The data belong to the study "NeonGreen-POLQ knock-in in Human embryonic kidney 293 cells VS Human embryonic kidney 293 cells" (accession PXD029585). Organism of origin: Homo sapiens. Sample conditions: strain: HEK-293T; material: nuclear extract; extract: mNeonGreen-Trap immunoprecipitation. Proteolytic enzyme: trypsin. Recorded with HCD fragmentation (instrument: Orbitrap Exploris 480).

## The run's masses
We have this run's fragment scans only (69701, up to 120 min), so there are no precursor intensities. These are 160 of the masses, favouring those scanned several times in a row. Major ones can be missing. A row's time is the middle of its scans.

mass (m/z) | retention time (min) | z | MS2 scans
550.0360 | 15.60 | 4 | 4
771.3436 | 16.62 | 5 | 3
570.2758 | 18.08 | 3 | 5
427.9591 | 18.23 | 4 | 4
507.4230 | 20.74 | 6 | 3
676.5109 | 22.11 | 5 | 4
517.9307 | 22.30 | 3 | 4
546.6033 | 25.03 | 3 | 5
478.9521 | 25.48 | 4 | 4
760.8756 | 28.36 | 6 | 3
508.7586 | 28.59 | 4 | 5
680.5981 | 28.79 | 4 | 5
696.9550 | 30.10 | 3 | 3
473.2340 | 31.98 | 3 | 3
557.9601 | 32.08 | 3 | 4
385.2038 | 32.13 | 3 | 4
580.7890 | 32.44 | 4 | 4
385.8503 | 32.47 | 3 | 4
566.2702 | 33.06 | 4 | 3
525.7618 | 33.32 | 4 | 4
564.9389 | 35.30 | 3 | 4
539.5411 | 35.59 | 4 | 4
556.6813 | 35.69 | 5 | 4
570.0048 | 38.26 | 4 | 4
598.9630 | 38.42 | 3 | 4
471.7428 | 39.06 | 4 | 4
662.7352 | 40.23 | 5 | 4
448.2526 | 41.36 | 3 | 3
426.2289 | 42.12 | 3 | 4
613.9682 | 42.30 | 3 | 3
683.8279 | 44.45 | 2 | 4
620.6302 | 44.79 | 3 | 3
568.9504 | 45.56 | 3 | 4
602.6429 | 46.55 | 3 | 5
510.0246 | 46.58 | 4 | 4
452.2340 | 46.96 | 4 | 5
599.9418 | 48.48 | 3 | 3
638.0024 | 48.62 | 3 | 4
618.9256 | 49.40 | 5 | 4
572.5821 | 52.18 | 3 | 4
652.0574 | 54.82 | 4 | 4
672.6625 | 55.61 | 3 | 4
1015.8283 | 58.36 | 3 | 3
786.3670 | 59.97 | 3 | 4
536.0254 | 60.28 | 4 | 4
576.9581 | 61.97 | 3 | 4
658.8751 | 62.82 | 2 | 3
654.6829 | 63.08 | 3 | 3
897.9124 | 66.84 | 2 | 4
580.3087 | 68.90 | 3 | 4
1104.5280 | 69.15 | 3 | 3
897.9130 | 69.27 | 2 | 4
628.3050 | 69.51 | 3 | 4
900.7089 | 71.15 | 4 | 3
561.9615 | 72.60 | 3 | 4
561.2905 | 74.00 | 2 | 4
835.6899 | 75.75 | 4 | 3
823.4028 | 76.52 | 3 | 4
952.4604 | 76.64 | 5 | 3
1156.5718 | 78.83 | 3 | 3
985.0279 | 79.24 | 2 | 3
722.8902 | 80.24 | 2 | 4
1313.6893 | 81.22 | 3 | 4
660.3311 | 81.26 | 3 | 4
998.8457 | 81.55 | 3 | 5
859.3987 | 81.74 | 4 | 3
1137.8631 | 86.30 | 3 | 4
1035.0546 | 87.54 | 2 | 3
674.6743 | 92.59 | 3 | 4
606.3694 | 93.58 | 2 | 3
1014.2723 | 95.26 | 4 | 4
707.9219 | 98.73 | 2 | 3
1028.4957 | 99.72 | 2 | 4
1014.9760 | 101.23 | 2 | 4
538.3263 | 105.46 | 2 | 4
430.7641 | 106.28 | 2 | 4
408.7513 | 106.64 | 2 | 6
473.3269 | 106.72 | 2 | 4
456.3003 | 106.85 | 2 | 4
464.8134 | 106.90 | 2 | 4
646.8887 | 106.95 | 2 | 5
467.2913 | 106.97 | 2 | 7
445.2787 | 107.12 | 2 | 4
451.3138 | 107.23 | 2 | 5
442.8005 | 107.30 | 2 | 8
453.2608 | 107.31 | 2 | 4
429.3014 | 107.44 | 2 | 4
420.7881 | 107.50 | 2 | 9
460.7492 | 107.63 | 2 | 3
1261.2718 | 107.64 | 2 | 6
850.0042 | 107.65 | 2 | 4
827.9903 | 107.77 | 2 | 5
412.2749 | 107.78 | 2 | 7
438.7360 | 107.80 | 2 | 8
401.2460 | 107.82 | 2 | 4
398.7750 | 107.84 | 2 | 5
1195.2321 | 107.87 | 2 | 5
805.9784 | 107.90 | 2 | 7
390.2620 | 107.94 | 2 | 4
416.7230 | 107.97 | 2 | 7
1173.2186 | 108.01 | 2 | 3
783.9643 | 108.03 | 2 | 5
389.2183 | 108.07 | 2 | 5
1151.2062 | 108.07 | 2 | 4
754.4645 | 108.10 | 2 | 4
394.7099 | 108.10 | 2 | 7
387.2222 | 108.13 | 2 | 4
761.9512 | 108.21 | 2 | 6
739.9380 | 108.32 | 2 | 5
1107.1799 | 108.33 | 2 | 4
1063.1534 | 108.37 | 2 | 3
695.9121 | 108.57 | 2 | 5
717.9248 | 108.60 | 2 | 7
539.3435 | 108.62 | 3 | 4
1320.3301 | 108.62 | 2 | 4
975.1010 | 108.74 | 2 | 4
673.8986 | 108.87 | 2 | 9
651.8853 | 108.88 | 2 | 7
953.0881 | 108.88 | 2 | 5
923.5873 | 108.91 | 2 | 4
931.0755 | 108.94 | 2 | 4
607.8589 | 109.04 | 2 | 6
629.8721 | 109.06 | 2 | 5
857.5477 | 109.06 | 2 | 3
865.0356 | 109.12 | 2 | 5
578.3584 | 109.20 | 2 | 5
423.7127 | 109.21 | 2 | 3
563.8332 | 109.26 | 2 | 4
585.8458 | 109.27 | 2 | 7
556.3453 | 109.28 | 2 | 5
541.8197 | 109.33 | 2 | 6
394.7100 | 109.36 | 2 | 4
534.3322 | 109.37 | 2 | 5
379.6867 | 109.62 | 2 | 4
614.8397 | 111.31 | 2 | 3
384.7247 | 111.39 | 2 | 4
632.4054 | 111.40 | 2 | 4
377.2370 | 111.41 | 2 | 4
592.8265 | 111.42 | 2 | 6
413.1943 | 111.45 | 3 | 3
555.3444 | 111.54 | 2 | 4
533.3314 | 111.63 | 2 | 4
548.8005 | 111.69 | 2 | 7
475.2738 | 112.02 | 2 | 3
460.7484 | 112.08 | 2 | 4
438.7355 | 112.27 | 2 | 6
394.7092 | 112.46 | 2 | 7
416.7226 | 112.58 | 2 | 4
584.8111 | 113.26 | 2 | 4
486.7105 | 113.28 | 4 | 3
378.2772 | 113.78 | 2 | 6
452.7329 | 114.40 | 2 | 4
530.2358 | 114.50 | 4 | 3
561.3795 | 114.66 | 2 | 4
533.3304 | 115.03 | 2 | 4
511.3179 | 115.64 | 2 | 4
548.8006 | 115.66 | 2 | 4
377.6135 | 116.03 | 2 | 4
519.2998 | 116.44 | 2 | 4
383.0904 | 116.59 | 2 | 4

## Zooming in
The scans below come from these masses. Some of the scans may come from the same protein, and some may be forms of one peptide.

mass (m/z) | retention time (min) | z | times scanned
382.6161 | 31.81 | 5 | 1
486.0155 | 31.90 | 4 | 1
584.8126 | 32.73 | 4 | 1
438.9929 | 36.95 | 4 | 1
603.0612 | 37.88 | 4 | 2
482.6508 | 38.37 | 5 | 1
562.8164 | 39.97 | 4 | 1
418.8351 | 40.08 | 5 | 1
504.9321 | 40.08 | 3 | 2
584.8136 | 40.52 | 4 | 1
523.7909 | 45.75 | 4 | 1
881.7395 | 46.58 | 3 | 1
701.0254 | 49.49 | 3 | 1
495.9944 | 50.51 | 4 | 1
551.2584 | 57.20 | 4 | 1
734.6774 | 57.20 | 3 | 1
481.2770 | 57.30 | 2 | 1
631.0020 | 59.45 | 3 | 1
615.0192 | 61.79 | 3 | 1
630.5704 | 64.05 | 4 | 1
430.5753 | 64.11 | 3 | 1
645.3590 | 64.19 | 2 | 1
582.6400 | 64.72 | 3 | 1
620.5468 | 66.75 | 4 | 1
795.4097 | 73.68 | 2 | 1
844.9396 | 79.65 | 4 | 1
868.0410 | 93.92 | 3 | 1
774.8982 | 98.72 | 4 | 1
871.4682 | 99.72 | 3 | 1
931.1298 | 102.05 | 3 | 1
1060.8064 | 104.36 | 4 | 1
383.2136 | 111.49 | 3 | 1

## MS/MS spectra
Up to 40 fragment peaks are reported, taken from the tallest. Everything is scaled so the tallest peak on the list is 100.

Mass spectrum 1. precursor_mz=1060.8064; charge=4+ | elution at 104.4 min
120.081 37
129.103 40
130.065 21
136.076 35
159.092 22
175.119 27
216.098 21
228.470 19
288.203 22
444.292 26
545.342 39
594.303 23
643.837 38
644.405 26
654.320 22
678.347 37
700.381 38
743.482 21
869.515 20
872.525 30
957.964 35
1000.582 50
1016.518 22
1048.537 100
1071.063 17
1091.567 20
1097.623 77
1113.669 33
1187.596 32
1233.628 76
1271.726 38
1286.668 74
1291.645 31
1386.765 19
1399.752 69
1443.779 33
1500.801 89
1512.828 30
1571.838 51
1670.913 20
Marked peaks: 175.119 y_1, 654.320 y_6, 957.964 y_17++, 1071.063 y_19++, 1233.628 y_22++, 1048.537 y_29+++, 869.515 b_9, 1097.623 b_11, 120.081 imm. F, 136.076 imm. Y
Candidate sequences: {"KLAASVLDALDPPGPTLDPLDLLPYSETRLDALDSFGSTR": 0.60}
From: Zinc finger CCCH domain-containing protein 7B (ZC3H7B, Q9UGR2), if the peptide is right
Probable second peptide in the scan: KLLELMENTDVIIVAGGDGTLQEVVTGVLR, charge 3, m/z 1061.59; its peaks: 288.203 y_2, 444.292 y_4, 545.342 y_5, 743.482 y_7, 872.525 y_8, 1000.582 y_9, 1113.669 y_10, 1187.596 b_10, 1271.726 y_12, 1286.668 b_11, 1386.765 y_13, 1399.752 b_12, 1443.779 y_14, 1500.801 y_15, 1512.828 b_13, 1571.838 y_16, 1670.913 y_17

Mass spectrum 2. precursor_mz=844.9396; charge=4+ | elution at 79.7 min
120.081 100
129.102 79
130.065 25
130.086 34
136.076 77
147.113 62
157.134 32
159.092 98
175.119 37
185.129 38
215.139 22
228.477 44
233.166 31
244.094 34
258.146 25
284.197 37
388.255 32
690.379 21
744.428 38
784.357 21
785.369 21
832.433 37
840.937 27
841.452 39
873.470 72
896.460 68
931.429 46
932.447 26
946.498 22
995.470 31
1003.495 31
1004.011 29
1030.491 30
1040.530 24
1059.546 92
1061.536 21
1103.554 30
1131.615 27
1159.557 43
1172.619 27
Marked peaks: 147.113 y_1, 388.255 y_3, 744.428 y_6, 873.470 y_7, 1059.546 y_8, 1172.619 y_9, 832.433 b_14++, 896.460 b_15++, 129.102 y_1-H2O, 130.086 y_1-NH3, 258.146 y_2-NH3, 233.166 a_2, 157.134 internal AL-CO, 185.129 internal AL, 215.139 internal LT, 244.094 internal DQ, 120.081 imm. F, 136.076 imm. Y, 159.092 imm. W
Candidate sequences: {"LFDEKYKPVVLTDDQVDQALWEEQVLQK": 0.90}
From: Mitochondrial import inner membrane translocase subunit Tim29 (TIMM29, Q9BSF4)

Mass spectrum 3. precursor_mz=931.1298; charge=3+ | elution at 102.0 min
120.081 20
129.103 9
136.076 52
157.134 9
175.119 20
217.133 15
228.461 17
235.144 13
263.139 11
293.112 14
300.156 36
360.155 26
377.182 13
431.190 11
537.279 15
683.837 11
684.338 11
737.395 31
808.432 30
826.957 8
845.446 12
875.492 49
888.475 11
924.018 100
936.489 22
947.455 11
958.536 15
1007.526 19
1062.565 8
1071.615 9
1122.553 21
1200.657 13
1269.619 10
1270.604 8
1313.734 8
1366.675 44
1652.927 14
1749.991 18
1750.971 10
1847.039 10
Marked peaks: 175.119 y_1, 537.279 y_4, 737.395 y_6, 808.432 y_7, 936.489 y_8, 1007.526 y_9, 1122.553 y_10, 1269.619 y_11, 1366.675 y_12, 683.837 y_12++, 263.139 b_2, 377.182 b_3, 1062.565 b_10, 360.155 b_3-NH3, 235.144 a_2, 293.112 internal YE, 431.190 internal APFD, 120.081 imm. F, 136.076 imm. Y, 684.338 y_12++ isotope
Candidate sequences: {"YVNLGLCSLVYEAPFDAQASLYQAR": 0.99}
From: Mitochondrial import inner membrane translocase subunit Tim29 (TIMM29, Q9BSF4)

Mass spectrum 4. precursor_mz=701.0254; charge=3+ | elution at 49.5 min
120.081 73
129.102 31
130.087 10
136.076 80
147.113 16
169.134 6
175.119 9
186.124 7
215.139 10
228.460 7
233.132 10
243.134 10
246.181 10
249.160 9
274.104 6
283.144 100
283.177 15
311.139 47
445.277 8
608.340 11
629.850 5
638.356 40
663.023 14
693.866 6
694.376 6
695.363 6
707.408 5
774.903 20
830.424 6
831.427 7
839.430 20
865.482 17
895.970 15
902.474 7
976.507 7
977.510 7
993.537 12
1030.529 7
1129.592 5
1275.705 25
Marked peaks: 147.113 y_1, 246.181 y_2, 445.277 y_4, 608.340 y_5, 707.408 y_6, 865.482 y_8, 993.537 y_9, 1275.705 y_12, 638.356 y_12++, 774.903 y_15++, 839.430 y_16++, 895.970 y_17++, 311.139 b_2, 129.102 y_1-H2O, 130.087 y_1-NH3, 976.507 y_9-NH3, 629.850 y_12-NH3++, 693.866 y_13-H2O++, 830.424 y_16-H2O++, 283.144 a_2, 186.124 internal GK, 215.139 internal IE-CO, 243.134 internal IE, 274.104 internal EGS, 283.177 internal PGK, 120.081 imm. F, 136.076 imm. Y, 977.510 y_9-NH3 isotope
Candidate sequences: {"FYIEGSEPGKQGTVYAQVK": 0.99}
From: Mitochondrial import inner membrane translocase subunit Tim21 (TIMM21, Q9BVV7)

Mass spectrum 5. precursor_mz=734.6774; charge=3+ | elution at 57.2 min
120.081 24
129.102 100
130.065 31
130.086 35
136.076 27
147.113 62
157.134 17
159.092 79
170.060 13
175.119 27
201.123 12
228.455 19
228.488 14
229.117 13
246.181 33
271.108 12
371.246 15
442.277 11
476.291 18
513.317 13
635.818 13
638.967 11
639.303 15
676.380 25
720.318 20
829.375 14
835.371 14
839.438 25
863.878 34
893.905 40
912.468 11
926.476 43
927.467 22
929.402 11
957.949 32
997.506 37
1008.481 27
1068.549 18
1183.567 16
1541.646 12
Marked peaks: 147.113 y_1, 246.181 y_2, 476.291 y_4, 635.818 y_10++, 829.375 y_13++, 893.905 y_14++, 957.949 y_15++, 638.967 y_15+++, 1008.481 y_16++, 863.878 b_13++, 929.402 b_14++, 129.102 y_1-H2O, 130.086 y_1-NH3, 136.076 imm. Y, 159.092 imm. W, 639.303 y_15+++ isotope
Candidate sequences: {"WTKEEEETRQMYDMVVK": 0.99}
From: Inner nuclear membrane protein Man1 (LEMD3, Q9Y2U8)

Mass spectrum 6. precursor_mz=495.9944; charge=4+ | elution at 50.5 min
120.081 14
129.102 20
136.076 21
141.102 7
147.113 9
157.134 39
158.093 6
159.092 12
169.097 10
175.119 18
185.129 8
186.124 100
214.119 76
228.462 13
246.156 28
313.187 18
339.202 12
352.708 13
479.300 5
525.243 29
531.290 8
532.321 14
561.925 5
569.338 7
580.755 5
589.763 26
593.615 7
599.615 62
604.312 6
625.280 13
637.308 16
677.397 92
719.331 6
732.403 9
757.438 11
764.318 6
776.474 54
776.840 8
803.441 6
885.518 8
Marked peaks: 175.119 y_1, 246.156 y_2, 604.312 y_6, 719.331 y_7, 525.243 y_10++, 589.763 y_11++, 625.280 y_12++, 764.318 y_14++, 561.925 y_15+++, 599.615 y_16+++, 637.308 y_17+++, 185.129 b_2, 569.338 b_5, 732.403 b_6, 803.441 b_7, 158.093 y_1-NH3, 580.755 y_11-H2O++, 157.134 a_2, 136.076 imm. Y
Candidate sequences: {"ALLRDYAEACRDASAEAR": 0.99}
From: Mitochondrial import inner membrane translocase subunit Tim29 (TIMM29, Q9BSF4)

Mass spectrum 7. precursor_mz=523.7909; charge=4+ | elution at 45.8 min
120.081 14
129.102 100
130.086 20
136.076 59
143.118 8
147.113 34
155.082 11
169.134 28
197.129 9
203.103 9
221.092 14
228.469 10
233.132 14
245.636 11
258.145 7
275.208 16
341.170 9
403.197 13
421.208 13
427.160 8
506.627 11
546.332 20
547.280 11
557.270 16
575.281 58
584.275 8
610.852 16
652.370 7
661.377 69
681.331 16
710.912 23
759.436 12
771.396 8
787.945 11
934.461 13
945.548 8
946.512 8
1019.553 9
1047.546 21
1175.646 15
Marked peaks: 147.113 y_1, 275.208 y_2, 546.332 y_9++, 610.852 y_10++, 661.377 y_11++, 710.912 y_12++, 759.436 y_13++, 506.627 y_13+++, 787.945 y_14++, 221.092 b_2, 421.208 b_4, 575.281 b_6, 771.396 b_8, 129.102 y_1-H2O, 130.086 y_1-NH3, 652.370 y_11-H2O++, 403.197 b_4-H2O, 557.270 b_6-H2O, 155.082 internal PG, 169.134 internal PV-CO, 197.129 internal PV, 258.145 internal GLS, 136.076 imm. Y
Candidate sequences: {"YGLSPGPVTESTRPVYLKK": 0.99}
From: Inner nuclear membrane protein Man1 (LEMD3, Q9Y2U8)

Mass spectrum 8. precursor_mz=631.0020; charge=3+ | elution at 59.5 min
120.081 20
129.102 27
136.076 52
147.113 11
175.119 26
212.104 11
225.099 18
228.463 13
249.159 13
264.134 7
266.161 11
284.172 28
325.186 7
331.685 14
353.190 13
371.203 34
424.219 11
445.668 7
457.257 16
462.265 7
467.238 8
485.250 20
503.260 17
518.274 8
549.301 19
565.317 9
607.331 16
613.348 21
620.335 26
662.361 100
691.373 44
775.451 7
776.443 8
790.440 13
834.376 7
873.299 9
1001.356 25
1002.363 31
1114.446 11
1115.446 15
Marked peaks: 175.119 y_1, 462.265 y_4, 549.301 y_5, 620.335 y_6, 691.373 y_7, 790.440 y_8, 607.331 y_13++, 249.159 a_2, 424.219 internal PPSAA, 136.076 imm. Y
Candidate sequences: {"IYSNSLPPSAAVAASSSLR": 0.90}
From: Inner nuclear membrane protein Man1 (LEMD3, Q9Y2U8)
Probable second peptide in the scan: SGMSHEEDQLIPNLYR, charge 3, m/z 630.30; its peaks: 662.361 y_5, 873.299 b_8, 1001.356 b_9, 1114.446 b_10

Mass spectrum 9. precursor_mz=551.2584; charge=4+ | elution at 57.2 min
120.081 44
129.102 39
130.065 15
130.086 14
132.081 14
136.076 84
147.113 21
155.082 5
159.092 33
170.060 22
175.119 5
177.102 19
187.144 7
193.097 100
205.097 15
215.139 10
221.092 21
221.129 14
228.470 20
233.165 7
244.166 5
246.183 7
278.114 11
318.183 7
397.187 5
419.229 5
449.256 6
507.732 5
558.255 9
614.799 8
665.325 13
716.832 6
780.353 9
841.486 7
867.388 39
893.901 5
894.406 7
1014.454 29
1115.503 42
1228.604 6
The same neutral mass as scan 5, at another charge and at about the same time. Recurring here: scan 5's y_1, y_2 and y_14++.
Marked peaks: 147.113 y_1, 246.183 y_2, 893.901 y_14++, 397.187 b_9+++, 129.102 y_1-H2O, 130.086 y_1-NH3, 136.076 imm. Y, 159.092 imm. W, 894.406 y_14++ isotope
Candidate sequences: {"WTKEEEETRQMYDMVVK": 0.90}
From: Inner nuclear membrane protein Man1 (LEMD3, Q9Y2U8)
Probable second peptide in the scan: GYGFITFSDSECAKK, charge 3, m/z 551.59; its peaks: 221.092 b_2, 278.114 b_3, 449.256 y_4, 665.325 y_6, 780.353 y_7, 867.388 y_8, 1014.454 y_9, 1115.503 y_10

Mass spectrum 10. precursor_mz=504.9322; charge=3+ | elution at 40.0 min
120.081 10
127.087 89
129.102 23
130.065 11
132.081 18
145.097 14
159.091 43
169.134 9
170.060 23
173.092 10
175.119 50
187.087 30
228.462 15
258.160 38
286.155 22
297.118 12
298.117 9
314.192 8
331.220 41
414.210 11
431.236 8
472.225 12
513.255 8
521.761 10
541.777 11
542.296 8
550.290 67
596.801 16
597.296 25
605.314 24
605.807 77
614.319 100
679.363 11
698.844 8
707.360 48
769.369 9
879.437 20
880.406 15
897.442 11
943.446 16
Marked peaks: 175.119 y_1, 331.220 y_2, 550.290 y_9++, 614.319 y_10++, 707.360 y_11++, 286.155 b_2, 414.210 b_3, 314.192 y_2-NH3, 679.363 y_5-NH3, 541.777 y_9-NH3++, 605.314 y_10-H2O++, 605.807 y_10-NH3++, 698.844 y_11-NH3++, 258.160 a_2, 120.081 imm. F, 159.091 imm. W
Candidate sequences: {"VWQGQAFHLDRR": 0.90}
From: Inner nuclear membrane protein Man1 (LEMD3, Q9Y2U8)

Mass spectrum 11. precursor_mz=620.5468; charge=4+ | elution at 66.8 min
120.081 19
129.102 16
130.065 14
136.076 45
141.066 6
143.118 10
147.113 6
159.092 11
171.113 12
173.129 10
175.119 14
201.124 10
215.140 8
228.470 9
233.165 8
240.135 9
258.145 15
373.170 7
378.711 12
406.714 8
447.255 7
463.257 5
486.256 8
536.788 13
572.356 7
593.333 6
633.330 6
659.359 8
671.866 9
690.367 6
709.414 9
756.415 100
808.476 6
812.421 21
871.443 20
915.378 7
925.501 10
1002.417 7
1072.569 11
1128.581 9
Marked peaks: 175.119 y_1, 572.356 y_5, 709.414 y_6, 812.421 y_7, 406.714 y_7++, 925.501 y_8, 463.257 y_8++, 1072.569 y_9, 536.788 y_9++, 593.333 y_10++, 915.378 b_8, 1002.417 b_9, 120.081 imm. F, 136.076 imm. Y
Candidate sequences: {"ADARQEEDSYEIFICHANVIR": 0.90}
From: Serine/threonine-protein phosphatase PGAM5, mitochondrial (PGAM5, Q96HS1)
Probable second peptide in the scan: LGSLDPGWLQR, charge 2, m/z 621.34; its peaks: 171.113 b_2, 258.145 b_3, 486.256 b_5, 659.359 y_5, 756.415 y_6, 871.443 y_7, 1128.581 y_10

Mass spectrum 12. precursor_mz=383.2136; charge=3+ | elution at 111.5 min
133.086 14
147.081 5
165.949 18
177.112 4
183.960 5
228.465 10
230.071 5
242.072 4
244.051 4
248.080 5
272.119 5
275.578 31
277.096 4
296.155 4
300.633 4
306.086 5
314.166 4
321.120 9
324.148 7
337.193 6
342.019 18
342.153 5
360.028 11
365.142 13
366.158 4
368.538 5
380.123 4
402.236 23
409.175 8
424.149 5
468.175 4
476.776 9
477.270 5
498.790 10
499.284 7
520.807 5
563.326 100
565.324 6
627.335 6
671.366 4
Marked peaks: none
Candidate sequences: unknown

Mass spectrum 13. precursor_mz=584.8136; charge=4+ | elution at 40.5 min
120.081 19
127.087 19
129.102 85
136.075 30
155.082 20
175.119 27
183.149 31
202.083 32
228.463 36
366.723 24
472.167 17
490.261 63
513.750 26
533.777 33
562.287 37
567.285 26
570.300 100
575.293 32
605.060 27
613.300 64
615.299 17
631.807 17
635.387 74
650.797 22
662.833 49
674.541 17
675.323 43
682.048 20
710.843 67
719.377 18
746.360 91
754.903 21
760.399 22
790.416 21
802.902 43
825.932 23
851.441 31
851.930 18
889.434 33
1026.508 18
Marked peaks: 175.119 y_1, 567.285 y_10++, 631.807 y_11++, 675.323 y_12++, 710.843 y_13++, 746.360 y_14++, 802.902 y_15++, 635.387 b_7, 366.723 b_8++
Candidate sequences: {"GLKAPPAPLAASEVTNSNSAERR": 0.90}
From: Inner nuclear membrane protein Man1 (LEMD3, Q9Y2U8)

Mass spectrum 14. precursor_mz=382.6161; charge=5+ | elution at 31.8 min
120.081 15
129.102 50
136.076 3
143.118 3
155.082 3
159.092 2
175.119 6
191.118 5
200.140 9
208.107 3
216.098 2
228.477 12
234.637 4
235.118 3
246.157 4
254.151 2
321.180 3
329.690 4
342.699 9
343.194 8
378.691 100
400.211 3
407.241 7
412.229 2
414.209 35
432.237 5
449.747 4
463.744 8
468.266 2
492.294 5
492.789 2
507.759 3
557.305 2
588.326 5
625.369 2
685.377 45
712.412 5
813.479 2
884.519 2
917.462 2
Marked peaks: 175.119 y_1, 246.157 y_2, 432.237 y_3, 588.326 y_5, 685.377 y_6, 343.194 y_6++, 813.479 y_7, 407.241 y_7++, 884.519 y_8, 492.294 y_9++, 321.180 b_6++, 378.691 b_7++, 414.209 b_8++, 463.744 b_9++, 208.107 y_3-NH3++, 155.082 internal PG, 200.140 internal AK, 254.151 internal PGV, 159.092 imm. W
Candidate sequences: {"RRAEAGDAVVAKPGVWAR": 0.99}
From: Mitochondrial import inner membrane translocase subunit Tim29 (TIMM29, Q9BSF4)

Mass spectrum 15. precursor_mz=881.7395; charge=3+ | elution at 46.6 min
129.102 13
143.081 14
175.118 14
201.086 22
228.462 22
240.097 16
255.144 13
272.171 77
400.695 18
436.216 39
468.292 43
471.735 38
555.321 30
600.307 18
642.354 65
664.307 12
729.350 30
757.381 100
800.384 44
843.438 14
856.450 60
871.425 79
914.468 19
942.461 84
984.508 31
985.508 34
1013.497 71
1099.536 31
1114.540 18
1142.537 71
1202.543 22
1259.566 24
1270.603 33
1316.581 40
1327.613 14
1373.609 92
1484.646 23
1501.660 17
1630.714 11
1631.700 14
Marked peaks: 175.118 y_1, 272.171 y_2, 468.292 y_4, 555.321 y_5, 642.354 y_6, 757.381 y_7, 856.450 y_8, 984.508 y_9, 1099.536 y_10, 1202.543 y_11, 1259.566 y_12, 1316.581 y_13, 1373.609 y_14, 1501.660 y_15, 1630.714 y_16, 600.307 b_5, 729.350 b_6, 800.384 b_7, 400.695 b_7++, 871.425 b_8, 436.216 b_8++, 942.461 b_9, 471.735 b_9++, 1013.497 b_10, 1142.537 b_11, 1270.603 b_12, 1327.613 b_13, 664.307 b_13++, 255.144 y_2-NH3, 1484.646 y_15-NH3, 914.468 a_9, 985.508 a_10, 1114.540 a_11, 143.081 internal AA, 201.086 internal EA
Candidate sequences: {"SRNLEEAAAAEQGGGCDQVDSSPVPR": 0.99}
From: Inner nuclear membrane protein Man1 (LEMD3, Q9Y2U8)

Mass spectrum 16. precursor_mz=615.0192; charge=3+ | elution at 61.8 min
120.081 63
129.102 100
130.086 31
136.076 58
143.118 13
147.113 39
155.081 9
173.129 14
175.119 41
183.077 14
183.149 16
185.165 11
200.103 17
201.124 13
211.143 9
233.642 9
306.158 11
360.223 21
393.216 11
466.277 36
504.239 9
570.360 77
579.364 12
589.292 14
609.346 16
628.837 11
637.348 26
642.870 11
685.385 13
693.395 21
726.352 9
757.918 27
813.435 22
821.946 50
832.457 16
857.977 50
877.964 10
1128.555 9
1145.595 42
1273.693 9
Marked peaks: 147.113 y_1, 360.223 y_4, 570.360 y_6, 685.385 y_7, 832.457 y_8, 857.977 y_16++, 393.216 b_7++, 1273.693 b_11, 637.348 b_11++, 129.102 y_1-H2O, 130.086 y_1-NH3, 628.837 b_11-NH3++, 609.346 prec-NH3+++, 120.081 imm. F
Candidate sequences: {"KGTLNRDLLFDPLGGVK": 0.90}
From: Zinc finger CCCH domain-containing protein 7B (ZC3H7B, Q9UGR2)

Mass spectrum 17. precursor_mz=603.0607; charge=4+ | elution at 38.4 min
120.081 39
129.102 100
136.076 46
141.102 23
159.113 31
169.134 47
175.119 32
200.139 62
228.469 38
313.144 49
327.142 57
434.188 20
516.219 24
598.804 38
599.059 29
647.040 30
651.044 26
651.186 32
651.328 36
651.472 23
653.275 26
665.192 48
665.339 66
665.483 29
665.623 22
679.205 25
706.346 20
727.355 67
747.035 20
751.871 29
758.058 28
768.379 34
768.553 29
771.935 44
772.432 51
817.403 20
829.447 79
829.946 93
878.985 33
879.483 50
Marked peaks: 175.119 y_1, 771.935 y_14++, 829.447 y_15++, 878.985 y_16++, 758.058 y_20+++, 516.219 b_4, 653.275 b_5, 327.142 b_5++, 434.188 b_7++, 598.804 prec-NH3++++, 136.076 imm. Y, 599.059 prec-NH3++++ isotope, 772.432 y_14++ isotope, 829.946 y_15++ isotope, 879.483 y_16++ isotope
Candidate sequences: {"HSQYHVDGSLEKDRTLTPLGR": 0.90}
From: Serine/threonine-protein phosphatase PGAM5, mitochondrial (PGAM5, Q96HS1)

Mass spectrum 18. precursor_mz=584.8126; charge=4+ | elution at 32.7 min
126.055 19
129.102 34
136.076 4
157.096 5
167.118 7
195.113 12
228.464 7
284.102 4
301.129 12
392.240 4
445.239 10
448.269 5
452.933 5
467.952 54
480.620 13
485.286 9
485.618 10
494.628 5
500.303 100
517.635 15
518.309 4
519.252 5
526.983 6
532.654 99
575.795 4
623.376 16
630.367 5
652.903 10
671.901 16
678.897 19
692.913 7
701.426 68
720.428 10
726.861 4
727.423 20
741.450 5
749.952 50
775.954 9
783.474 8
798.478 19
Marked peaks: 445.239 y_4, 783.474 y_7, 392.240 y_7++, 301.129 b_2, 519.252 b_8++, 575.795 b_9++, 726.861 b_12++, 129.102 y_1-H2O, 136.076 imm. Y
Candidate sequences: {"YHHRFPQALTSNTPLKPSNK": 0.90}
From: Inner nuclear membrane protein Man1 (LEMD3, Q9Y2U8)

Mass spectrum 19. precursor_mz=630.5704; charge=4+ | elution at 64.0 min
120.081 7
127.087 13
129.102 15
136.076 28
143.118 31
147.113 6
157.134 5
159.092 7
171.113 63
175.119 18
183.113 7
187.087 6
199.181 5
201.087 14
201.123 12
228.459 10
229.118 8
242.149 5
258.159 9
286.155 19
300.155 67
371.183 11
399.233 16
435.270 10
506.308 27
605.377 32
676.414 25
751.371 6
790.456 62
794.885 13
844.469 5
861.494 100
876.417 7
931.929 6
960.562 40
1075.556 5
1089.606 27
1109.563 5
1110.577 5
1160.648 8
Marked peaks: 147.113 y_1, 751.371 y_13++, 794.885 y_14++, 876.417 y_15++, 286.155 b_2, 1075.556 b_9, 129.102 y_1-H2O, 931.929 y_16-NH3++, 258.159 a_2, 136.076 imm. Y, 159.092 imm. W
Candidate sequences: {"VWLLQQYSGMTHEDIVQESKK": 0.90}
From: Zinc finger CCCH domain-containing protein 7B (ZC3H7B, Q9UGR2)
Probable second peptide in the scan: VAEVANAVAFIR, charge 2, m/z 630.36; its peaks: 171.113 b_2, 175.119 y_1, 300.155 b_3, 435.270 y_3, 506.308 y_4, 605.377 y_5, 676.414 y_6, 790.456 y_7, 861.494 y_8, 960.562 y_9, 1089.606 y_10, 1160.648 y_11

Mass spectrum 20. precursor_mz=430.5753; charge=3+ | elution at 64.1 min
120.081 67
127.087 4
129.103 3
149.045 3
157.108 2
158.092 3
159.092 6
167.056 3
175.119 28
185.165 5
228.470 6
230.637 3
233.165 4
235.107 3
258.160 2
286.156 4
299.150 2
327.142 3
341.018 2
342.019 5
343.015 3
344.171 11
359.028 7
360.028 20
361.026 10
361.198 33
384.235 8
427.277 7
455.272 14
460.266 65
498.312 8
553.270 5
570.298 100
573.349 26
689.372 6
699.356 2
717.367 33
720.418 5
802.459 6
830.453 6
Marked peaks: 175.119 y_1, 361.198 y_2, 460.266 y_3, 230.637 y_3++, 573.349 y_4, 720.418 y_5, 384.235 b_4, 455.272 b_5, 570.298 b_6, 717.367 b_7, 830.453 b_8, 157.108 y_1-H2O, 158.092 y_1-NH3, 344.171 y_2-NH3, 127.087 b_2-NH3++, 553.270 b_6-NH3, 699.356 b_7-H2O, 427.277 a_5, 689.372 a_7, 802.459 a_8, 258.160 internal VW-CO, 286.156 internal VW, 120.081 imm. F, 159.092 imm. W
Candidate sequences: {"RIGGADFLVWR": 0.99}
From: Inner nuclear membrane protein Man1 (LEMD3, Q9Y2U8)

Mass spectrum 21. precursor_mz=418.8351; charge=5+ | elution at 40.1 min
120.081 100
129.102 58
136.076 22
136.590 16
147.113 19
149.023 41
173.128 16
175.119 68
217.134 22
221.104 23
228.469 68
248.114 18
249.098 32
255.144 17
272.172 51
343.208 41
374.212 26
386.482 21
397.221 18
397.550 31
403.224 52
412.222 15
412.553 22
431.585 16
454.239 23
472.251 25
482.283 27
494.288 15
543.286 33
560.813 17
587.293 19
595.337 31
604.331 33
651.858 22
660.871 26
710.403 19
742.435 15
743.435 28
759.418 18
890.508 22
Marked peaks: 175.119 y_1, 272.172 y_2, 136.590 y_2++, 343.208 y_3, 472.251 y_4, 543.286 y_5, 560.813 b_10++, 374.212 b_10+++, 604.331 b_11++, 403.224 b_11+++, 660.871 b_12++, 710.403 b_13++, 255.144 y_2-NH3, 454.239 y_4-H2O
Candidate sequences: {"KDRLALSQAHSLVQAEAPR": 0.99}
From: Mitochondrial import inner membrane translocase subunit Tim29 (TIMM29, Q9BSF4)

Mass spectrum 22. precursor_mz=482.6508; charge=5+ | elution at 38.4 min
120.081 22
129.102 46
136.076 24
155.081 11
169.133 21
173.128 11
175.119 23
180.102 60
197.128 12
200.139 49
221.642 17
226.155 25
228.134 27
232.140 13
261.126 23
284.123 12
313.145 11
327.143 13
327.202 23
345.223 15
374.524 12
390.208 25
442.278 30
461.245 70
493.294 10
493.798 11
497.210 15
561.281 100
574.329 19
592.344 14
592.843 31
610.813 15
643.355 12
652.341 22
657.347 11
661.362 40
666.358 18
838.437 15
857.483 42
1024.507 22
Marked peaks: 175.119 y_1, 232.140 y_2, 345.223 y_3, 442.278 y_4, 221.642 y_4++, 643.355 y_11++, 327.143 b_5++, 497.210 b_9-H2O++, 136.076 imm. Y
Candidate sequences: {"HSQYHVDGSLEKDRTLTPLGR": 0.90}
From: Serine/threonine-protein phosphatase PGAM5, mitochondrial (PGAM5, Q96HS1)
Probable second peptide in the scan: LM[Oxidation]TPKPVSIATNR, charge 3, m/z 481.94; its peaks: 261.126 b_2, 390.208 y_3, 461.245 y_4, 574.329 y_5, 661.362 y_6, 857.483 y_8

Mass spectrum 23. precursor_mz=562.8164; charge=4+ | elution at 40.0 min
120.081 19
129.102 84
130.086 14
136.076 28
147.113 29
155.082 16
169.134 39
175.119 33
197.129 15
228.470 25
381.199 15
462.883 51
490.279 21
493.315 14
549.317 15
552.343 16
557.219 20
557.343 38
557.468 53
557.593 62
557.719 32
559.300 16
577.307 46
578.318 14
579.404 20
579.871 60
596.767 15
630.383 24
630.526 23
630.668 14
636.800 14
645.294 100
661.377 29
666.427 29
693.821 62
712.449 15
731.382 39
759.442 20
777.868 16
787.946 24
Against scan 7, this peptide measures about 156.10 Da heavier. Shared peaks include scan 7's y_1, y_11++, y_13++ and y_14++. Moved by the same mass: scan 7's b_4 to 577.307 (b_5 here), b_6 to 731.382 (b_7 here).
Marked peaks: 147.113 y_1, 661.377 y_11++, 759.442 y_13++, 787.946 y_14++, 490.279 b_4, 577.307 b_5, 731.382 b_7, 129.102 y_1-H2O, 130.086 y_1-NH3, 559.300 b_5-H2O, 549.317 a_5, 136.076 imm. Y
Candidate sequences: {"RYGLSPGPVTESTRPVYLKK": 0.90}
From: Inner nuclear membrane protein Man1 (LEMD3, Q9Y2U8)

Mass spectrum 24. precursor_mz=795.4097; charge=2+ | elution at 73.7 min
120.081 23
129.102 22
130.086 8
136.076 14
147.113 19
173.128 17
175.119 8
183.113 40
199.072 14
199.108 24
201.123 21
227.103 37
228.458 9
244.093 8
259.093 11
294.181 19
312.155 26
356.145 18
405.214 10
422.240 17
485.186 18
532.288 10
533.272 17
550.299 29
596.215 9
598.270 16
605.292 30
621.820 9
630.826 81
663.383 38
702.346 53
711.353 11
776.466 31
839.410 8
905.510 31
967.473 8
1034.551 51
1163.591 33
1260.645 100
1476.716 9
Marked peaks: 147.113 y_1, 294.181 y_2, 422.240 y_3, 550.299 y_4, 663.383 y_5, 776.466 y_6, 905.510 y_7, 1034.551 y_8, 1163.591 y_9, 1260.645 y_10, 630.826 y_10++, 1476.716 y_12, 201.123 b_2, 129.102 y_1-H2O, 130.086 y_1-NH3, 405.214 y_3-NH3, 532.288 y_4-H2O, 533.272 y_4-NH3, 621.820 y_10-H2O++, 183.113 b_2-H2O, 312.155 b_3-H2O, 173.128 a_2, 199.108 internal EP-CO, 227.103 internal EP, 259.093 internal EE, 356.145 internal EPE, 485.186 internal EPEE, 598.270 internal PEEEL, 711.353 internal PEEELL, 120.081 imm. F
Candidate sequences: {"LSEPEEELLQQFK": 0.99}
From: Inner nuclear membrane protein Man1 (LEMD3, Q9Y2U8)

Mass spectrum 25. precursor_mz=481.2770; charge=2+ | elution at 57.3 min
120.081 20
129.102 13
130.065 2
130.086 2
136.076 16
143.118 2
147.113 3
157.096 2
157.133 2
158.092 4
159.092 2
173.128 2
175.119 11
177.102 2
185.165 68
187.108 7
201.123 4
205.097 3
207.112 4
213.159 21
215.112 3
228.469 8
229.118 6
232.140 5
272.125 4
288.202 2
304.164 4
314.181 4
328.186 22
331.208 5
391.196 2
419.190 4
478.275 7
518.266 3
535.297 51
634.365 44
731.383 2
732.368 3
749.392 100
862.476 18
Marked peaks: 175.119 y_1, 232.140 y_2, 331.208 y_3, 478.275 y_4, 535.297 y_5, 634.365 y_6, 749.392 y_7, 862.476 y_8, 213.159 b_2, 328.186 b_3, 158.092 y_1-NH3, 215.112 y_2-NH3, 314.181 y_3-NH3, 518.266 y_5-NH3, 731.383 y_7-H2O, 732.368 y_7-NH3, 185.165 a_2, 129.102 internal VG-CO, 157.096 internal VG, 177.102 internal GF-CO, 201.123 internal LD-CO, 205.097 internal GF, 229.118 internal LD, 272.125 internal DVG, 304.164 internal VGF, 419.190 internal DVGF, 120.081 imm. F
Candidate sequences: {"VLDVGFVGR": 0.99}
From: Mitochondrial import inner membrane translocase subunit Tim29 (TIMM29, Q9BSF4)

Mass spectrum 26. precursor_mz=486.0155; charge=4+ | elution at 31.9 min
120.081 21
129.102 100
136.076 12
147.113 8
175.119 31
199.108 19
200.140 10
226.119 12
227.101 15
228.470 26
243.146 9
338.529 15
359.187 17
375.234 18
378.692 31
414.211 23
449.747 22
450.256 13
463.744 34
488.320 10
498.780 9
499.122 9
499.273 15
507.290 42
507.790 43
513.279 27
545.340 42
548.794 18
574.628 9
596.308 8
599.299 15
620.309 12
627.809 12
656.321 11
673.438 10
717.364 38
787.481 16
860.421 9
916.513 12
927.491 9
Marked peaks: 175.119 y_1, 620.309 y_5, 717.364 y_6, 359.187 y_6++, 378.692 b_7++, 414.211 b_8++, 463.744 b_9++, 513.279 b_10++, 548.794 b_11++
Candidate sequences: {"RRAEAGDAVVAKPGVW[Dioxidation]AR": 0.35}
From: Mitochondrial import inner membrane translocase subunit Tim29 (TIMM29, Q9BSF4), if the peptide is right

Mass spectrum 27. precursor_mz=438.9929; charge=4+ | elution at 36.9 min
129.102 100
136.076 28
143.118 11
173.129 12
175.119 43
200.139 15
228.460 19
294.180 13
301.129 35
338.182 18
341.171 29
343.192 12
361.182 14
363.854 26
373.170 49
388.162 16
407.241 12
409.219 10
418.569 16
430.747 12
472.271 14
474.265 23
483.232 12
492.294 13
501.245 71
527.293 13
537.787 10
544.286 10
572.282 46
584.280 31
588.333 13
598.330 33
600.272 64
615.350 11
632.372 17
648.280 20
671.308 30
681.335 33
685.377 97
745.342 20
Against scan 14, this peptide measures about 156.10 Da lighter. Recurring here: scan 14's y_1, y_5, y_6, y_6++, y_7++ and y_9++.
Marked peaks: 175.119 y_1, 588.333 y_5, 685.377 y_6, 343.192 y_6++, 407.241 y_7++, 492.294 y_9++, 600.272 b_6, 671.308 b_7
Candidate sequences: {"RAEAGDAVVAKPGVWAR": 0.90}
From: Mitochondrial import inner membrane translocase subunit Tim29 (TIMM29, Q9BSF4)
Probable second peptide in the scan: YHSLAPM[Oxidation]YYR, charge 3, m/z 439.54; its peaks: 301.129 b_2, 338.182 y_2, 388.162 b_3, 501.245 b_4, 572.282 b_5, 648.280 y_4

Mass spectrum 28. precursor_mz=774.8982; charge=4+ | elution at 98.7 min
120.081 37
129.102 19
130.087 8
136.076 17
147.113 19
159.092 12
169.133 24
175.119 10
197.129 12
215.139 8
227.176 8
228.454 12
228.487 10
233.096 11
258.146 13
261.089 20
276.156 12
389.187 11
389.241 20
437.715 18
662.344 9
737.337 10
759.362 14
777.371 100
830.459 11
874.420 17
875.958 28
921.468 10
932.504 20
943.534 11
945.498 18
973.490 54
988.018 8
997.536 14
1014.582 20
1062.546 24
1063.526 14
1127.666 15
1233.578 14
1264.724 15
Marked peaks: 147.113 y_1, 276.156 y_2, 389.241 y_3, 830.459 y_7, 943.534 y_8, 1014.582 y_9, 1127.666 y_10, 1264.724 y_11, 875.958 y_15++, 932.504 y_16++, 1062.546 y_18++, 258.146 b_4++, 662.344 b_5, 777.371 b_6, 389.187 b_6++, 874.420 b_7, 437.715 b_7++, 973.490 b_8, 1233.578 b_10, 129.102 y_1-H2O, 130.087 y_1-NH3, 988.018 y_17-H2O++, 759.362 b_6-H2O, 945.498 a_8, 169.133 internal PV-CO, 197.129 internal PV, 227.176 internal IL, 233.096 internal ME-CO, 261.089 internal ME, 120.081 imm. F, 159.092 imm. W
Candidate sequences: {"IRNMFDPVMEIGDQWHLAIQEAILEK": 0.99}
From: Inner nuclear membrane protein Man1 (LEMD3, Q9Y2U8)

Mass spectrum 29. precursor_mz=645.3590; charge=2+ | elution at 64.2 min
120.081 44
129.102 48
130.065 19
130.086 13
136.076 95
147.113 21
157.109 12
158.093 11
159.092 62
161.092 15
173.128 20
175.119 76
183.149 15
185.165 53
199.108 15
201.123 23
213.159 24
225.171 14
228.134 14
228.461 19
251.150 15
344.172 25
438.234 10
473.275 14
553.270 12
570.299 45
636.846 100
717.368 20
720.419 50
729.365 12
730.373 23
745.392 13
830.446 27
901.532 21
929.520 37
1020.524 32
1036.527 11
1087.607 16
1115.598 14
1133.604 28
Same neutral mass as scan 20, in a different charge state and at about the same time. Shared peaks include scan 20's b_6, b_7, b_8, y_1 and y_5.
Marked peaks: 175.119 y_1, 720.419 y_5, 1020.524 y_9, 1133.604 y_10, 570.299 b_6, 717.368 b_7, 830.446 b_8, 929.520 b_9, 1115.598 b_10, 157.109 y_1-H2O, 158.093 y_1-NH3, 344.172 y_2-NH3, 553.270 b_6-NH3, 1087.607 a_10, 636.846 prec-NH3++, 185.165 internal LV-CO, 213.159 internal LV, 228.134 internal IGG, 120.081 imm. F, 159.092 imm. W
Candidate sequences: {"RIGGADFLVWR": 0.99}
From: Inner nuclear membrane protein Man1 (LEMD3, Q9Y2U8)

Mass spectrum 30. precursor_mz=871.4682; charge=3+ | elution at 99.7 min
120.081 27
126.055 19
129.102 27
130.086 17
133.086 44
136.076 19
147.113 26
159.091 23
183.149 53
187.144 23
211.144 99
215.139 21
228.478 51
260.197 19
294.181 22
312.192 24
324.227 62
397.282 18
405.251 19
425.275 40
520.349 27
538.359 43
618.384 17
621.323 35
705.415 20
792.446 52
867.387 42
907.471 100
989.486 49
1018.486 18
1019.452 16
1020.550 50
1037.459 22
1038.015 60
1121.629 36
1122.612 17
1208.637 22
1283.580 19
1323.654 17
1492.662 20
Marked peaks: 147.113 y_1, 260.197 y_2, 187.144 y_3++, 618.384 y_6, 705.415 y_7, 792.446 y_8, 907.471 y_9, 1020.550 y_10, 1208.637 y_12, 1323.654 y_13, 989.486 y_19++, 1038.015 y_20++, 215.139 b_2, 312.192 b_3, 425.275 b_4, 538.359 b_5, 129.102 y_1-H2O, 130.086 y_1-NH3, 294.181 b_3-H2O, 520.349 b_5-H2O, 397.282 a_4, 183.149 internal PL-CO, 211.144 internal PL, 324.227 internal PLL, 405.251 internal LPPP, 621.323 internal PPPLTD
Candidate sequences: {"LTPLLPPPLTDMDSTLDSSTGSLLK": 0.90}
From: Inner nuclear membrane protein Man1 (LEMD3, Q9Y2U8)

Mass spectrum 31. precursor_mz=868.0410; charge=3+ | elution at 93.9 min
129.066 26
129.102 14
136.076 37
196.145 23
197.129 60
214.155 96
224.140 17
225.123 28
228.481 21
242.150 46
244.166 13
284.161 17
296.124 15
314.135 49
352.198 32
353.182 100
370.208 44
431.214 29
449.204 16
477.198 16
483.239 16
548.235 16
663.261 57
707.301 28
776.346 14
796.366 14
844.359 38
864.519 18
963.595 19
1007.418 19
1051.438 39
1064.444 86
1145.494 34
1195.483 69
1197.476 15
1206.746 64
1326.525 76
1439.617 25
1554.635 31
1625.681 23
Marked peaks: none
Candidate sequences: no reliable match

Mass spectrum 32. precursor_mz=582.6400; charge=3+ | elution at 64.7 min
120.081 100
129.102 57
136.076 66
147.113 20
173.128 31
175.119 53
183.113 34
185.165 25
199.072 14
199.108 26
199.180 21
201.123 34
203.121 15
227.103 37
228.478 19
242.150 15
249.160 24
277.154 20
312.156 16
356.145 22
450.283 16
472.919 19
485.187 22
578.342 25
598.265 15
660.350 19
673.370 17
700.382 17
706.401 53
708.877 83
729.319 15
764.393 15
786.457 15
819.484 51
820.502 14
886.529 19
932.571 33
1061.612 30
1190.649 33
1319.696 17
Relative to scan 24, the neutral mass is about 156.09 Da heavier. Shared peaks include scan 24's b_2. Moved by the same mass: that scan's y_2 to 450.283 (y_3 here), y_3 to 578.342 (y_4 here), y_4 to 706.401 (y_5 here), y_5 to 819.484 (y_6 here), y_6 to 932.571 (y_7 here).
Marked peaks: 175.119 y_1, 450.283 y_3, 578.342 y_4, 706.401 y_5, 819.484 y_6, 932.571 y_7, 1061.612 y_8, 1190.649 y_9, 1319.696 y_10, 660.350 y_10++, 708.877 y_11++, 472.919 y_11+++, 201.123 b_2, 764.393 y_12-H2O++, 183.113 b_2-H2O, 312.156 b_3-H2O, 173.128 a_2, 199.108 internal EP-CO, 227.103 internal EP, 242.150 internal LQ, 356.145 internal EPE, 485.187 internal EPEE, 120.081 imm. F
Candidate sequences: {"LSEPEEELLQQFKR": 0.99}
From: Inner nuclear membrane protein Man1 (LEMD3, Q9Y2U8)

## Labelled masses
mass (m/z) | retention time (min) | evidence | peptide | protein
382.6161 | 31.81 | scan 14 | RRAEAGDAVVAKPGVWAR | TIMM29
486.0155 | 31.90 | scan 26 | RRAEAGDAVVAKPGVW[Dioxidation]AR (only a guess) | TIMM29, if the peptide is right
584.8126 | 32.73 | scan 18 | YHHRFPQALTSNTPLKPSNK | LEMD3
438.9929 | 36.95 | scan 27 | RAEAGDAVVAKPGVWAR | TIMM29
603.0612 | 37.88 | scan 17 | HSQYHVDGSLEKDRTLTPLGR | PGAM5
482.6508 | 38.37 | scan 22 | HSQYHVDGSLEKDRTLTPLGR | PGAM5
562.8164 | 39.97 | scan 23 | RYGLSPGPVTESTRPVYLKK | LEMD3
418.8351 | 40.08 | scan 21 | KDRLALSQAHSLVQAEAPR | TIMM29
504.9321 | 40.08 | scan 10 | VWQGQAFHLDRR | LEMD3
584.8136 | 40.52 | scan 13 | GLKAPPAPLAASEVTNSNSAERR | LEMD3
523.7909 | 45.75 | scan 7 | YGLSPGPVTESTRPVYLKK | LEMD3
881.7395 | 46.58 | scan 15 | SRNLEEAAAAEQGGGCDQVDSSPVPR | LEMD3
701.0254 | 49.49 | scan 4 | FYIEGSEPGKQGTVYAQVK | TIMM21
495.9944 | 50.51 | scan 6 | ALLRDYAEACRDASAEAR | TIMM29
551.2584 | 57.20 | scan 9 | WTKEEEETRQMYDMVVK | LEMD3
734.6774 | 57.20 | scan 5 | WTKEEEETRQMYDMVVK | LEMD3
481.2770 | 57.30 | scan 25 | VLDVGFVGR | TIMM29
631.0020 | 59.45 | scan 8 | IYSNSLPPSAAVAASSSLR | LEMD3
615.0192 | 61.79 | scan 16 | KGTLNRDLLFDPLGGVK | ZC3H7B
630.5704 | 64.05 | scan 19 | VWLLQQYSGMTHEDIVQESKK | ZC3H7B
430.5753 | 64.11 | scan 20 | RIGGADFLVWR | LEMD3
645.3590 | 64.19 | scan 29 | RIGGADFLVWR | LEMD3
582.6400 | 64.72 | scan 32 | LSEPEEELLQQFKR | LEMD3
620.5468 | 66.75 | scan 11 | ADARQEEDSYEIFICHANVIR | PGAM5
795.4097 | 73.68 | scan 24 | LSEPEEELLQQFK | LEMD3
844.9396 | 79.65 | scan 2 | LFDEKYKPVVLTDDQVDQALWEEQVLQK | TIMM29
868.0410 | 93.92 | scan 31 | no label | -
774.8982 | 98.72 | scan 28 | IRNMFDPVMEIGDQWHLAIQEAILEK | LEMD3
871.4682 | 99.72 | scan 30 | LTPLLPPPLTDMDSTLDSSTGSLLK | LEMD3
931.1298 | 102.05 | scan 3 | YVNLGLCSLVYEAPFDAQASLYQAR | TIMM29
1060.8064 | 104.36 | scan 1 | KLAASVLDALDPPGPTLDPLDLLPYSETRLDALDSFGSTR (uncertain) | ZC3H7B, if the peptide is right
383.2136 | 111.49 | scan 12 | no label | -

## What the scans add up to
- Scans 2, 3, 6, 14, 21, 25 and 27: 7 peptides of Mitochondrial import inner membrane translocase subunit Tim29 (TIMM29, Q9BSF4). These scans cover residues 13-30, 37-54, 124-148, 163-171, 212-239 and 242-260 of its 260 residues. Scan 26 may belong here too.
- Scans 5, 7, 8, 9, 10, 13, 15, 18, 20, 23, 24, 28, 29, 30 and 32: 13 peptides of Inner nuclear membrane protein Man1 (LEMD3, Q9Y2U8). These scans cover residues 23-42, 169-191, 331-356, 364-388, 405-423, 446-459, 656-672, 736-746, 764-775, 788-813 and 871-890 of its 911 residues.
- Scans 11, 17 and 22: 2 peptides of Serine/threonine-protein phosphatase PGAM5, mitochondrial (PGAM5, Q96HS1). These scans cover residues 105-125 and 215-235 of its 289 residues.
- Scans 16 and 19: 2 peptides of Zinc finger CCCH domain-containing protein 7B (ZC3H7B, Q9UGR2). These scans cover residues 517-533 and 642-662 of its 977 residues. Scan 1 may belong here too.